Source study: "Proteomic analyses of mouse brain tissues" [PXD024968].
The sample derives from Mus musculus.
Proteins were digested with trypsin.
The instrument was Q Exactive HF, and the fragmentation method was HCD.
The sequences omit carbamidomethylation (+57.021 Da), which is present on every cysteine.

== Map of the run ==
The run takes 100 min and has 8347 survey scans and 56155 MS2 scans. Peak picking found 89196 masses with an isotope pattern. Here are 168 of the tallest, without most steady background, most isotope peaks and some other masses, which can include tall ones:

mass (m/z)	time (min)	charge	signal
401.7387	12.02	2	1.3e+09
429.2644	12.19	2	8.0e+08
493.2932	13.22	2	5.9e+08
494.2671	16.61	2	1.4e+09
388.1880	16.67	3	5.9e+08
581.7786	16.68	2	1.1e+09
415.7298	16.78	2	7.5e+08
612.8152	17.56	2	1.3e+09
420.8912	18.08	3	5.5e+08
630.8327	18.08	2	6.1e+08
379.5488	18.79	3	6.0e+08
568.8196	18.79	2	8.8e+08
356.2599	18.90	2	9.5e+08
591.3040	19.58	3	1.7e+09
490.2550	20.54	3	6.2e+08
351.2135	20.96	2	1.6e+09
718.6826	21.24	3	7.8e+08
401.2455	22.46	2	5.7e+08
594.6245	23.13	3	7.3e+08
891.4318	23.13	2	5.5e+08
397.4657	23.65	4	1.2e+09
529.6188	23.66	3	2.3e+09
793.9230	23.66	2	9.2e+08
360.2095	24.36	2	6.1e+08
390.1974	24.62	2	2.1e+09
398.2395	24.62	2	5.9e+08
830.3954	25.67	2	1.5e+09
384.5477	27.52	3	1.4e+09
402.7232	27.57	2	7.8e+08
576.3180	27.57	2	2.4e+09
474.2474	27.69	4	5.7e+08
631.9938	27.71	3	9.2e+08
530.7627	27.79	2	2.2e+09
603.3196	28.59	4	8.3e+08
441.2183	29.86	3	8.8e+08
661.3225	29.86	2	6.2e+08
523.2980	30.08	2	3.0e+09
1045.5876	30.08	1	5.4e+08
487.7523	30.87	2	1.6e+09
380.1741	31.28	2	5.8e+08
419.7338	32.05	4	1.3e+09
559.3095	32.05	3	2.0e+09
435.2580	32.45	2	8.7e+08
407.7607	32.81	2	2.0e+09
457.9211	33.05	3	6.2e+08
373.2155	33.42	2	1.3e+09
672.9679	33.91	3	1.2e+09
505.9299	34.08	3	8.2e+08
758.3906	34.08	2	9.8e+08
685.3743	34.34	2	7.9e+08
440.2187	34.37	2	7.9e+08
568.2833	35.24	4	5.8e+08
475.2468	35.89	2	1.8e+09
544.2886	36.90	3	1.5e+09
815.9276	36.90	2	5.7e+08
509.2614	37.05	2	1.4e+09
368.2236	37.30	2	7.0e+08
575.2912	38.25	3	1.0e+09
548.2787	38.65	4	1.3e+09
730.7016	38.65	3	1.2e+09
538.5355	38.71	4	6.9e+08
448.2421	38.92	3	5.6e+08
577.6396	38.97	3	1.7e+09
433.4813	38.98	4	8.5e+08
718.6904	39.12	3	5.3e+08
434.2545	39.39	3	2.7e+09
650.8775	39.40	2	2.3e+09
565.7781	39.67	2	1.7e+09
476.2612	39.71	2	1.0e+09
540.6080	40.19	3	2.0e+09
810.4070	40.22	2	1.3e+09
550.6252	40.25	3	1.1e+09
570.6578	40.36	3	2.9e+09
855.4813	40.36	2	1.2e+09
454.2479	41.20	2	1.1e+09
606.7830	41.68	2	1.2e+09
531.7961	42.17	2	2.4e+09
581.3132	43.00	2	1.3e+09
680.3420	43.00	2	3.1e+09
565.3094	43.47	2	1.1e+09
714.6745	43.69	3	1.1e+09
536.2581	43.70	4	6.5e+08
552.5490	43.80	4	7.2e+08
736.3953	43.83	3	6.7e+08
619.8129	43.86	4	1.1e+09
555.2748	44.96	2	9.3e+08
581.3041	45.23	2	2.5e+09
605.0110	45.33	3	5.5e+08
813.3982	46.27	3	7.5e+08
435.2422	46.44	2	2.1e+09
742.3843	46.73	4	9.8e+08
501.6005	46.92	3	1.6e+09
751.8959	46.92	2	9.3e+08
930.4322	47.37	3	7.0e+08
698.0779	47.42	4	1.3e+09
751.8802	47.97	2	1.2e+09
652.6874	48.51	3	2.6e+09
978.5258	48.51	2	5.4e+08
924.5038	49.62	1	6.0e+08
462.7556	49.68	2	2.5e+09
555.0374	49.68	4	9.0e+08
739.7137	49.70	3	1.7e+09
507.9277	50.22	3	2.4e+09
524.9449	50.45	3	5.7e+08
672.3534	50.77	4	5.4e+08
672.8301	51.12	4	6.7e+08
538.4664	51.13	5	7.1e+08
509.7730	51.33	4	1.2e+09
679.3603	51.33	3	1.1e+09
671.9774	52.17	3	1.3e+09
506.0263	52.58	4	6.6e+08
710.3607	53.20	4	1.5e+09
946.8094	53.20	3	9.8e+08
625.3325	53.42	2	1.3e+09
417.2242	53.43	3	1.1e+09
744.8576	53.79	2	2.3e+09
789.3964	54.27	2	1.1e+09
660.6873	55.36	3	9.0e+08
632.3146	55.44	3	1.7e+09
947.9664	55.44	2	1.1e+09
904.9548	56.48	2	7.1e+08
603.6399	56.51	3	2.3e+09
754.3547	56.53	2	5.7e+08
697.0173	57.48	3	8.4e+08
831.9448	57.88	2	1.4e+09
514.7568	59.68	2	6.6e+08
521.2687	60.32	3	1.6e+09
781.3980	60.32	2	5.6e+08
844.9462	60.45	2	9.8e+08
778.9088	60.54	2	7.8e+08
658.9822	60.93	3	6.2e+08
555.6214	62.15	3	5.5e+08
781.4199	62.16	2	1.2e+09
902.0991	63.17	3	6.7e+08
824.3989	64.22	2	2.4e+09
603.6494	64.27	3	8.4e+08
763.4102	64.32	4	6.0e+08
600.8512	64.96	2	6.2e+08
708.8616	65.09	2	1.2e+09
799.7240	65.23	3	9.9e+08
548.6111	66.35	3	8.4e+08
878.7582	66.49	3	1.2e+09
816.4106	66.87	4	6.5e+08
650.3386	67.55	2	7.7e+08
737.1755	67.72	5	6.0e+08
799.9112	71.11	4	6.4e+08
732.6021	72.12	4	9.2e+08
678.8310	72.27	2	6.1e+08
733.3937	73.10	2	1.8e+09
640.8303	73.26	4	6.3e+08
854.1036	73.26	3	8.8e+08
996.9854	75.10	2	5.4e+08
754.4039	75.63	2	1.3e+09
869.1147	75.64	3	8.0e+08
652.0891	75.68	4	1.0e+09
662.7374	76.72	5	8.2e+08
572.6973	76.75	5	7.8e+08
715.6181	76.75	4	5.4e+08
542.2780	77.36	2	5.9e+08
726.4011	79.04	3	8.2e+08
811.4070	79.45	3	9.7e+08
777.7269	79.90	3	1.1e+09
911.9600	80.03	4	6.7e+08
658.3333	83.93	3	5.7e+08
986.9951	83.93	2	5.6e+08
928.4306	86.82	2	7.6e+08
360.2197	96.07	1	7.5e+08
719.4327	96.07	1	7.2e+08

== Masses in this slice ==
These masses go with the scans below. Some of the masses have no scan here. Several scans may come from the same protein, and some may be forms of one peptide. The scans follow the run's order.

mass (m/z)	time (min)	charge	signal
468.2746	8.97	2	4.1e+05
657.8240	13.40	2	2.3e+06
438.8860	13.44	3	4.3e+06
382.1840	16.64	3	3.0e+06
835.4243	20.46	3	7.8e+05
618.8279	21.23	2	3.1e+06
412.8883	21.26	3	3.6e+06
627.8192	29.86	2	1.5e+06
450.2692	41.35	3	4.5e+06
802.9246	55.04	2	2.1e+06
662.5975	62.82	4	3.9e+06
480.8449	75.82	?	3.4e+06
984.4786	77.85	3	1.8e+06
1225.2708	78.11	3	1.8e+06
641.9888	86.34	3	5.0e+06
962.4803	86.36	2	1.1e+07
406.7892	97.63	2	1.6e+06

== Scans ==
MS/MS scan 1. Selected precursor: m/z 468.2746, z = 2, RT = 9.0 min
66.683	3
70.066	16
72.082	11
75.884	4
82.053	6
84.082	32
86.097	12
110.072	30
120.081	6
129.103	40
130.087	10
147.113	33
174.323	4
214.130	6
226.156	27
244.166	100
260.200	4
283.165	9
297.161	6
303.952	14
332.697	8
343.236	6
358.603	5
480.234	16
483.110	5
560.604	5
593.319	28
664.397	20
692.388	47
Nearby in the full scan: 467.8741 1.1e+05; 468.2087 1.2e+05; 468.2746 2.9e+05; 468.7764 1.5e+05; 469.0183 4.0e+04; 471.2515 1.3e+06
What each peak is: 147.113 y1, 244.166 y2, 343.236 y3, 214.130 b2, 480.234 b4, 593.319 b5, 297.161 b5^2, 692.388 b6, 129.103 y1-H2O, 130.087 y1-NH3, 226.156 y2-H2O, 664.397 a6, 70.066 P immonium, 72.082 V immonium, 84.082 K-NH3 immonium, 86.097 L/I immonium, 110.072 H immonium
Top candidate: GRHEIVPK
Chance of being right: 99%

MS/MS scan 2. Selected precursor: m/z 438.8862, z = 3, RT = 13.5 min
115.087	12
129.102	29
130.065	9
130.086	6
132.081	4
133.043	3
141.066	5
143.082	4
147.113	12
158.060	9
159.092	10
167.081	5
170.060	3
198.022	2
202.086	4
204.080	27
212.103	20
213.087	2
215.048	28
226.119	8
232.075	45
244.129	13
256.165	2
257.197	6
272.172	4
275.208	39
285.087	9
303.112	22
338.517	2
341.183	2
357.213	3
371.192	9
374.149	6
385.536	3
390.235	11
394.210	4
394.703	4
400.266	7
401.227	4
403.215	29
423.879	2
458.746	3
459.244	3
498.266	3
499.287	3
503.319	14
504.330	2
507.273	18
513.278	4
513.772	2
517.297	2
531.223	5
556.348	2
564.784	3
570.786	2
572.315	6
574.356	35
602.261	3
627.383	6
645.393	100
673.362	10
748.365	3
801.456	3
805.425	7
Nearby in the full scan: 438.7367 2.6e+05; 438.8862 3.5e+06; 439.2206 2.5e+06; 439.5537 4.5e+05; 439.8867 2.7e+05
What each peak is: 272.172 y2, 400.266 y3, 572.315 y5, 673.362 y6, 801.456 y7, 458.746 y8^2, 507.273 y9^2, 338.517 y9^3, 564.784 y10^2, 498.266 y4-NH3, 159.092 W immonium, 459.244 y8^2 iso1
Top candidate: WDPDKTGDKPR
Chance of being right: 90%

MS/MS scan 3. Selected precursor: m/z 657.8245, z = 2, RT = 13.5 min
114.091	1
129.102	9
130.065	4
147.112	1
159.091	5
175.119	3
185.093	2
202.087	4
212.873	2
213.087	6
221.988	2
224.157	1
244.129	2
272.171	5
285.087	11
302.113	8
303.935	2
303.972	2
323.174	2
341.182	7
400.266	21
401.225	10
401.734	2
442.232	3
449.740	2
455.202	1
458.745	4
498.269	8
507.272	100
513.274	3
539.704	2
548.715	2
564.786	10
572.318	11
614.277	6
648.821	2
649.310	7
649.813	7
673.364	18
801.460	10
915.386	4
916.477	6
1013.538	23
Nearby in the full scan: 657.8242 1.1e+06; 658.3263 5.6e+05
The same neutral mass as scan 2, in a different charge state and at about the same time. Recurring here: scan 2's y2, y3, y5, y6, y7, y8^2, y9^2 and y10^2.
What each peak is: 175.119 y1, 272.171 y2, 400.266 y3, 572.318 y5, 673.364 y6, 801.460 y7, 916.477 y8, 458.745 y8^2, 1013.538 y9, 507.272 y9^2, 564.786 y10^2, 302.113 b2, 915.386 b8, 498.269 y4-NH3, 449.740 y8-H2O^2, 648.821 precursor-H2O^2, 649.310 precursor-NH3^2, 185.093 internal-DP-CO, 213.087 internal-DP, 244.129 internal-DK, 341.182 internal-PDK, 442.232 internal-PDKT, 614.277 internal-PDKTGD, 159.091 W immonium, 649.813 precursor-NH3^2 iso1
Top candidate: WDPDKTGDKPR
Chance of being right: 99%

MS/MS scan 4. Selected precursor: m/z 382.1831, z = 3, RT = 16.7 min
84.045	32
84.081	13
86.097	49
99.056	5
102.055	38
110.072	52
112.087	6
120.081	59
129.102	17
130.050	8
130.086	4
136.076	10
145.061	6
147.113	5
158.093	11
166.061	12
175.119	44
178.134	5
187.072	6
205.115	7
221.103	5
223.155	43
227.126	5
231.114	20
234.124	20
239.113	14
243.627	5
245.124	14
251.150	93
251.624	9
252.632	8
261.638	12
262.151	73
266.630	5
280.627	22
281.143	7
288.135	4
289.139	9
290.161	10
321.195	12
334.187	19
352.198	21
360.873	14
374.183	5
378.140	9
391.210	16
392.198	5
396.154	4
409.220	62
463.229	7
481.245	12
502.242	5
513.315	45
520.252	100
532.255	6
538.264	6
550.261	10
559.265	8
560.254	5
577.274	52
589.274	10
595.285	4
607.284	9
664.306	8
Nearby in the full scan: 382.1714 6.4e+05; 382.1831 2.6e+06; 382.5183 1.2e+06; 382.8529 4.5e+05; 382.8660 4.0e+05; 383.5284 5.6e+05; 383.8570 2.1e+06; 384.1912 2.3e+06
What each peak is: 147.113 y1, 231.114 y4^2, 532.255 y5, 266.630 y5^2, 589.274 y6, 130.050 b1, 129.102 y1-H2O, 130.086 y1-NH3, 481.245 b4-H2O, 538.264 b5-H2O, 595.285 b6-H2O, 102.055 a1, 84.045 Q-NH3 immonium, 84.081 K-NH3 immonium, 86.097 L/I immonium
Top candidate: [Acetyl]-SQIQGGACGPK
Chance of being right: 50%

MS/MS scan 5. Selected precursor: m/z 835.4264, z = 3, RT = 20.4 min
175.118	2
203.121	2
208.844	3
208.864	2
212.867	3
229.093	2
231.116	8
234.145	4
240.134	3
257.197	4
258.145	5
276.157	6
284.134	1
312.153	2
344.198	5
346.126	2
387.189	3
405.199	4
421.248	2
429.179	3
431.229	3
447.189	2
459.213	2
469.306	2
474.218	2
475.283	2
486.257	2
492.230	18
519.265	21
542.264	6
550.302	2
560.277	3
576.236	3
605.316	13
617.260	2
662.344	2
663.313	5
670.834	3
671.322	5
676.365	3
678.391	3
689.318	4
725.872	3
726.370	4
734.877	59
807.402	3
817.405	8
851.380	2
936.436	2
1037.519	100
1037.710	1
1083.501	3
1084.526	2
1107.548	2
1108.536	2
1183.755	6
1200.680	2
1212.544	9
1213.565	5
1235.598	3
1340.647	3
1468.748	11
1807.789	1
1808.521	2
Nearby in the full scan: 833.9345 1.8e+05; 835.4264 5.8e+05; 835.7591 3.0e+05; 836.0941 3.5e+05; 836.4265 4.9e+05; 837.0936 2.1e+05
What each peak is: none made
Top candidate: no reliable match

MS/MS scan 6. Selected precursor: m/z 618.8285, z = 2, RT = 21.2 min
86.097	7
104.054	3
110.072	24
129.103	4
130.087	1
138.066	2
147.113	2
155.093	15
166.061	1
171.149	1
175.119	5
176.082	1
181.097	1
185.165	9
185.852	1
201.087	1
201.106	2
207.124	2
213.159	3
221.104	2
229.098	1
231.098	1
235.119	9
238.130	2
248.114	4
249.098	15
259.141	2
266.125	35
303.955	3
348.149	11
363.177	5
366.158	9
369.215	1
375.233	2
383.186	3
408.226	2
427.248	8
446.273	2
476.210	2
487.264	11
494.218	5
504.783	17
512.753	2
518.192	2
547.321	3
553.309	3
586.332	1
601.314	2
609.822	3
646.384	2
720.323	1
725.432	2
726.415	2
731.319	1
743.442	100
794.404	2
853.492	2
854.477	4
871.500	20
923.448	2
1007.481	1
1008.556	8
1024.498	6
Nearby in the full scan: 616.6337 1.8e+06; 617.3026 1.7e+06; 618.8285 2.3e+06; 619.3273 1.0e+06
What each peak is: 175.119 y1, 375.233 y3, 446.273 y4, 547.321 y5, 646.384 y6, 743.442 y7, 871.500 y8, 1008.556 y9, 504.783 y9^2, 553.309 y10^2, 229.098 b2, 366.158 b3, 494.218 b4, 259.141 y2-NH3, 725.432 y7-H2O, 726.415 y7-NH3, 853.492 y8-H2O, 854.477 y8-NH3, 427.248 y8-H2O^2, 348.149 b3-H2O, 476.210 b4-H2O, 201.106 a2, 609.822 precursor-H2O^2, 207.124 internal-PH-CO, 235.119 internal-PH, 238.130 internal-HQ-CO, 266.125 internal-HQ, 363.177 internal-PHQ, 369.215 internal-PVTA, 104.054 M immonium, 110.072 H immonium
Top candidate: MPHQPVTAVTR
Chance of being right: 99%

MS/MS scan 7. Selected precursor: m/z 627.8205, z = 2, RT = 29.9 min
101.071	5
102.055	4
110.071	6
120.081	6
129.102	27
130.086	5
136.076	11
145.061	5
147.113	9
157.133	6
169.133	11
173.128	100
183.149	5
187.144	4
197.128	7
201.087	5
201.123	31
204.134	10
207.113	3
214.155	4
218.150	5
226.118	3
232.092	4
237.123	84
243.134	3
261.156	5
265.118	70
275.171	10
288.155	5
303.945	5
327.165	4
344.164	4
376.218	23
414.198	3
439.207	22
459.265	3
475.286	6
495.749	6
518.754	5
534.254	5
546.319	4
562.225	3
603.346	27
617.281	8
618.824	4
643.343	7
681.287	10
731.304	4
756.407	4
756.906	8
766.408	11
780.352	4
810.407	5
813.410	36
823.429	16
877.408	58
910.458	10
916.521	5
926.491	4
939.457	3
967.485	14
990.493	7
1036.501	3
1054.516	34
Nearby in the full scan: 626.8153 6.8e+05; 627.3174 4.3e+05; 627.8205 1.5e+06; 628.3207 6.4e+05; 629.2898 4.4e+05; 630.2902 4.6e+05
What each peak is: 147.113 y1, 204.134 y2, 275.171 y3, 376.218 y4, 475.286 y5, 546.319 y6, 603.346 y7, 766.408 y8, 823.429 y9, 910.458 y10, 967.485 y11, 1054.516 y12, 201.123 b2, 288.155 b3, 780.352 b9, 129.102 y1-H2O, 130.086 y1-NH3, 1036.501 y12-H2O, 518.754 y12-H2O^2, 327.165 b4-H2O, 414.198 b5-H2O, 173.128 a2, 145.061 internal-SG, 232.092 internal-SGS, 136.076 Y immonium
Top candidate: SLSGSGYGAVTAGK
Chance of being right: 99%
Likely interfering peptide: TYIPVM[Oxidation]SGENK (2+), giving 261.156 y2, 265.118 b2, 534.254 y5, 681.287 y6, 877.408 y8, 990.493 y9

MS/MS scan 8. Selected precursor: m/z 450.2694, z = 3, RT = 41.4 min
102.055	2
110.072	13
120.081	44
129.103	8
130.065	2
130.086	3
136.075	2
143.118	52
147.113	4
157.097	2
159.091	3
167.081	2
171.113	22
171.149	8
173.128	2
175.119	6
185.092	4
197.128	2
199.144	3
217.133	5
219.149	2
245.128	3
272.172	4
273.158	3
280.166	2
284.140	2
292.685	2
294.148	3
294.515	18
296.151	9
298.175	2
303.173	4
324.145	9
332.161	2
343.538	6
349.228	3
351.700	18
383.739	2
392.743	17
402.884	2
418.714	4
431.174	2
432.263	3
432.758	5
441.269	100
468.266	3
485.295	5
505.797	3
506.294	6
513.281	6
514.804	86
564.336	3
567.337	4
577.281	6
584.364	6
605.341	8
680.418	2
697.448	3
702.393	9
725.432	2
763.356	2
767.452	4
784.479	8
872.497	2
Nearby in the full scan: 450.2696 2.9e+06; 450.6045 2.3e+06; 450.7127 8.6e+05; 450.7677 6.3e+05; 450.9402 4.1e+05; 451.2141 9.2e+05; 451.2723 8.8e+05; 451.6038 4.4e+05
What each peak is: 147.113 y1, 199.144 b2, 697.448 b6, 349.228 b6^2, 784.479 b7, 392.743 b7^2, 129.103 y1-H2O, 130.086 y1-NH3, 567.337 y10-NH3^2, 680.418 b6-NH3, 767.452 b7-NH3, 383.739 b7-H2O^2, 171.149 a2, 136.075 Y immonium
Top candidate: VVQTLRSLYAAK
Chance of being right: 70%
Lower-ranked matches: VVQTRLSLYAAK, probability 15%
Two adjacent residues could be the other way round.

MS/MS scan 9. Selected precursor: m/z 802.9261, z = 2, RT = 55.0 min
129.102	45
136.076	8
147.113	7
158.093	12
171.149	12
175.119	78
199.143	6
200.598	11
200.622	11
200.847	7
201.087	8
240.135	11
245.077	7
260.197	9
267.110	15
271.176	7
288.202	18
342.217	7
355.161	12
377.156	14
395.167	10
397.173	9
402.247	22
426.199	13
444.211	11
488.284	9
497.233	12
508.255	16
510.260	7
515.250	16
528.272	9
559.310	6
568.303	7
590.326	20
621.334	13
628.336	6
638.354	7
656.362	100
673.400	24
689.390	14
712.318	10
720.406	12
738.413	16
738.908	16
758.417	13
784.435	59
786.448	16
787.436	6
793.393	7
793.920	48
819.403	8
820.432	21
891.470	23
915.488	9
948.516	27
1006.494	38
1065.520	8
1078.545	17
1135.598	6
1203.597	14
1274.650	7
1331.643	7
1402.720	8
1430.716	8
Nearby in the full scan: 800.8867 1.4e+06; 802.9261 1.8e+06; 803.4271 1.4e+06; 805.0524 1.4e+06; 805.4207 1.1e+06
What each peak is: 175.119 y1, 402.247 y4, 786.448 y8, 915.488 y9, 1078.545 y10, 738.413 y14^2, 201.087 b2, 819.403 b7, 1203.597 b11, 1331.643 b13, 1430.716 b14, 158.093 y1-NH3, 1274.650 y12-NH3, 510.260 b5-NH3, 793.920 precursor-H2O^2, 136.076 Y immonium
Top candidate: EALGRYEAALEGAVR
Chance of being right: 99%

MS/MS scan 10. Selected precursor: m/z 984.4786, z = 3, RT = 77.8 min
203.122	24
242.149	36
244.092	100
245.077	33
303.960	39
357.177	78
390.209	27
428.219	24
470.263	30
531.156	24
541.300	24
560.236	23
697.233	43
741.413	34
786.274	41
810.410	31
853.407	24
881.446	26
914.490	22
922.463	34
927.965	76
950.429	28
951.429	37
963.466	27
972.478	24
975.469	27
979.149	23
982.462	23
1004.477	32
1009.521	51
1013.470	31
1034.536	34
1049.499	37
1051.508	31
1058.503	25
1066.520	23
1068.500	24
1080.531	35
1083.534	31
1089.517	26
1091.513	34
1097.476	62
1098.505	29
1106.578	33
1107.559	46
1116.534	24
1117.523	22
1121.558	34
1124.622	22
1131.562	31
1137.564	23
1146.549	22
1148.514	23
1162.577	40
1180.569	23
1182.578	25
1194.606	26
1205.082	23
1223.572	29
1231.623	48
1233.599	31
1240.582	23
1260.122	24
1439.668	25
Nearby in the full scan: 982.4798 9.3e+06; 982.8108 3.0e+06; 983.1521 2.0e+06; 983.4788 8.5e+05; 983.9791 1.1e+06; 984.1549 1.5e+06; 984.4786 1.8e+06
What each peak is: 390.209 y4, 1034.536 y10, 1121.558 y11, 1013.470 y19^2, 1091.513 y21^2, 1148.514 y22^2, 1205.082 y23^2, 1240.582 y24^2, 244.092 b2, 357.177 b3, 470.263 b4, 541.300 b5
Top candidate: DQLLAINGVSCTNFSHASAMTLIDASGR at M+2
Chance of being right: 90%

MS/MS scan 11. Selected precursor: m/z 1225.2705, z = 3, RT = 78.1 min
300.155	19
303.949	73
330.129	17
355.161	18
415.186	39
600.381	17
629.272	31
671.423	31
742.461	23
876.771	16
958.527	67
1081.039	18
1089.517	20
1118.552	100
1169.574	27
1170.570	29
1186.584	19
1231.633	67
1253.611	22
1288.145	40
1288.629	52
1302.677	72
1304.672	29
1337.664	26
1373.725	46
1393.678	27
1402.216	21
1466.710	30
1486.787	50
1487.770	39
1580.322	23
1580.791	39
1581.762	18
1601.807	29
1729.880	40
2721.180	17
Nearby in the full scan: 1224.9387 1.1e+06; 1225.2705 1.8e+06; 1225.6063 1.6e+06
What each peak is: 600.381 y5, 671.423 y6, 742.461 y7, 958.527 y9, 1118.552 y10, 1231.633 y11, 1302.677 y12, 1373.725 y13, 1486.787 y14, 1601.807 y15, 1729.880 y17, 1288.145 y25^2, 1337.664 y26^2, 300.155 b3, 415.186 b4, 629.272 b6, 1169.574 b11, 1186.584 y23-H2O^2, 330.129 internal-DDV, 1170.570 b11 iso1
Top candidate: LADDVDLEQVANETHGHVGADLAALCSEAALQAIR at M+1
Chance of being right: 55%
Lower-ranked matches: LADDVDLEQ[Deamidated]VANETHGHVGADLAALCSEAALQAIR, probability 10%; LADDVDLEQVAN[Deamidated]ETHGHVGADLAALCSEAALQAIR, probability 5%

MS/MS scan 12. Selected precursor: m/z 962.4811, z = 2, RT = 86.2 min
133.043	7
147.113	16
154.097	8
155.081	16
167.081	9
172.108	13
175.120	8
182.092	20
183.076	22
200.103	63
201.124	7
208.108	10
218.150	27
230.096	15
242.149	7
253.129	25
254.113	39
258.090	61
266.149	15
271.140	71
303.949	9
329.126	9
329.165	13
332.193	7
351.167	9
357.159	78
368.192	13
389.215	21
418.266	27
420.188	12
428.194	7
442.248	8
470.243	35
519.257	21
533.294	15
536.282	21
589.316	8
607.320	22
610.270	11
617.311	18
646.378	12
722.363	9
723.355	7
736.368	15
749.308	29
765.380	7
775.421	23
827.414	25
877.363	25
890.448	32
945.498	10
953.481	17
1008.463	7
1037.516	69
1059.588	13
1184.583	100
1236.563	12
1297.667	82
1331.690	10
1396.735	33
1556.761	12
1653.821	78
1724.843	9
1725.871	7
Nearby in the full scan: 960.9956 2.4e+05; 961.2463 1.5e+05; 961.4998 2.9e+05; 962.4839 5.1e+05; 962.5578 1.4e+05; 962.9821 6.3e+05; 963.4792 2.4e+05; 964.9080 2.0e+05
What each peak is: 147.113 y1, 218.150 y2, 418.266 y4, 533.294 y5, 646.378 y6, 775.421 y7, 890.448 y8, 1037.516 y9, 519.257 y9^2, 1184.583 y10, 1297.667 y11, 1396.735 y12, 1556.761 y13, 1653.821 y14, 827.414 y14^2, 1724.843 y15, 200.103 b2, 271.140 b3, 368.192 b4, 201.124 y2-NH3, 182.092 b2-H2O, 183.076 b2-NH3, 253.129 b3-H2O, 254.113 b3-NH3, 351.167 b4-NH3, 610.270 b6-NH3, 722.363 b7-H2O, 723.355 b7-NH3, 172.108 a2, 953.481 precursor-H2O^2, 230.096 internal-PC-CO, 258.090 internal-PC, 329.126 internal-APC, 357.159 internal-PCV, 428.194 internal-APCV, 470.243 internal-PCVL, 617.311 internal-PCVLF, 133.043 C(cam) immonium
Top candidate: QAAPCVLFFDELDSIAK
Chance of being right: 99%

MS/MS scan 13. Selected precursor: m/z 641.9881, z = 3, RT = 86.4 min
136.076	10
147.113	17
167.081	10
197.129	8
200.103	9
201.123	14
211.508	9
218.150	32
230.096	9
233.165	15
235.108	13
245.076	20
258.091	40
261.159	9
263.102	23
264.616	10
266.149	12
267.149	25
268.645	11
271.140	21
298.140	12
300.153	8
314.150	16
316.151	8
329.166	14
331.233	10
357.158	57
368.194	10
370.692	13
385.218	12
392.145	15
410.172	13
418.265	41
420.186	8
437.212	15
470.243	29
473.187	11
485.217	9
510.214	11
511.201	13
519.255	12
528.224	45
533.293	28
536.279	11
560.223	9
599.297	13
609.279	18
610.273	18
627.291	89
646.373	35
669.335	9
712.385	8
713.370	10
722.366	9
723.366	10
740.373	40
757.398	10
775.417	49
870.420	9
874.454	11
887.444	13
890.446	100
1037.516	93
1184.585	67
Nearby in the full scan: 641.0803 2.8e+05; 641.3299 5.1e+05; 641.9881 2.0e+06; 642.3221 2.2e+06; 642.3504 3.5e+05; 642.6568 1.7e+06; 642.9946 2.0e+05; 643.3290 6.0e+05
Same neutral mass as scan 12, at another charge and at about the same time. Recurring here: that scan's y4, y5, y6, y7, y8, y9, y9^2 and y10.
What each peak is: 147.113 y1, 218.150 y2, 331.233 y3, 418.265 y4, 533.293 y5, 267.149 y5^2, 646.373 y6, 775.417 y7, 890.446 y8, 1037.516 y9, 519.255 y9^2, 1184.585 y10, 200.103 b2, 271.140 b3, 368.194 b4, 528.224 b5, 627.291 b6, 740.373 b7, 887.444 b8, 201.123 y2-NH3, 437.212 y8-NH3^2, 510.214 b5-H2O, 511.201 b5-NH3, 609.279 b6-H2O, 722.366 b7-H2O, 870.420 b8-NH3, 599.297 a6, 712.385 a7, 230.096 internal-PC-CO, 233.165 internal-LF-CO, 235.108 internal-FD-CO, 245.076 internal-DE, 258.091 internal-PC, 261.159 internal-LF, 263.102 internal-FD, 298.140 internal-LDS-H2O, 316.151 internal-LDS, 357.158 internal-PCV, 392.145 internal-FDE, 410.172 internal-FFD, 470.243 internal-PCVL, 473.187 internal-DELD
Top candidate: QAAPCVLFFDELDSIAK
Chance of being right: 99%

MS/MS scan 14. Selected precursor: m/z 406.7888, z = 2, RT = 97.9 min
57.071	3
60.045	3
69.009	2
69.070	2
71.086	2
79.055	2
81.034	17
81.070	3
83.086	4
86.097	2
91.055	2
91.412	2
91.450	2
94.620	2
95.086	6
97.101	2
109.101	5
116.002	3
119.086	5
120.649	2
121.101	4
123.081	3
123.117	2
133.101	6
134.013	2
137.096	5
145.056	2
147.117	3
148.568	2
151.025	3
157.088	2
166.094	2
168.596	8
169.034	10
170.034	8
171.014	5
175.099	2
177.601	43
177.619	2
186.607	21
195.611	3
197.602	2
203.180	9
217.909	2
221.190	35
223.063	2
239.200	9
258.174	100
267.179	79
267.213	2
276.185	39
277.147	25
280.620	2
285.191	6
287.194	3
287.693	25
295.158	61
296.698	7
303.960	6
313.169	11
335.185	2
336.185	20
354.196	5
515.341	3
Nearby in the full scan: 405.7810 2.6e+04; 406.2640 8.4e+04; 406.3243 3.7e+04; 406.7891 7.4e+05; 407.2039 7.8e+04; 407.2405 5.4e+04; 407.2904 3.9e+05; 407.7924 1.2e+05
What each peak is: none made
Top candidate: unidentified

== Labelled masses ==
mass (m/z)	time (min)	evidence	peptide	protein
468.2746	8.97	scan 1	GRHEIVPK	Psma3
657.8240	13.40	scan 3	WDPDKTGDKPR	Sdhb
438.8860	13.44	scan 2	WDPDKTGDKPR	Sdhb
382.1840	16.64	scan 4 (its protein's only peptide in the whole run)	[Acetyl]-SQIQGGACGPK (uncertain)	Pfkfb3, if the peptide is right (rests on one peptide)
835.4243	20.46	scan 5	not assigned	-
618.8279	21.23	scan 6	MPHQPVTAVTR	Smtnl2
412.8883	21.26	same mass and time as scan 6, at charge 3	MPHQPVTAVTR	Smtnl2
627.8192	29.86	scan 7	SLSGSGYGAVTAGK	Smtnl2
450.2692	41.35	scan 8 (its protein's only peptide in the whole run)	VVQTLRSLYAAK (uncertain)	Nipbl, if the peptide is right (rests on one peptide)
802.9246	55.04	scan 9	EALGRYEAALEGAVR	Smtnl2
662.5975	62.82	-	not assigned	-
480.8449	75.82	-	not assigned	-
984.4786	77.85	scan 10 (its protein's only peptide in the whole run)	DQLLAINGVSCTNFSHASAMTLIDASGR at M+2	Synpo2l (rests on one peptide)
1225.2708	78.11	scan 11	LADDVDLEQVANETHGHVGADLAALCSEAALQAIR at M+1 (uncertain)	Vcp, if the peptide is right
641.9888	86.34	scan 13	QAAPCVLFFDELDSIAK	Vcp
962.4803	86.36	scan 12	QAAPCVLFFDELDSIAK	Vcp
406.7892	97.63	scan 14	not assigned	-

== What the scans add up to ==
- Scans 6, 7 and 9: 3 peptides of Smoothelin-like protein 2 (Smtnl2, Q8CI12). These scans cover residues 15-29, 188-198 and 248-261 of its 456 residues.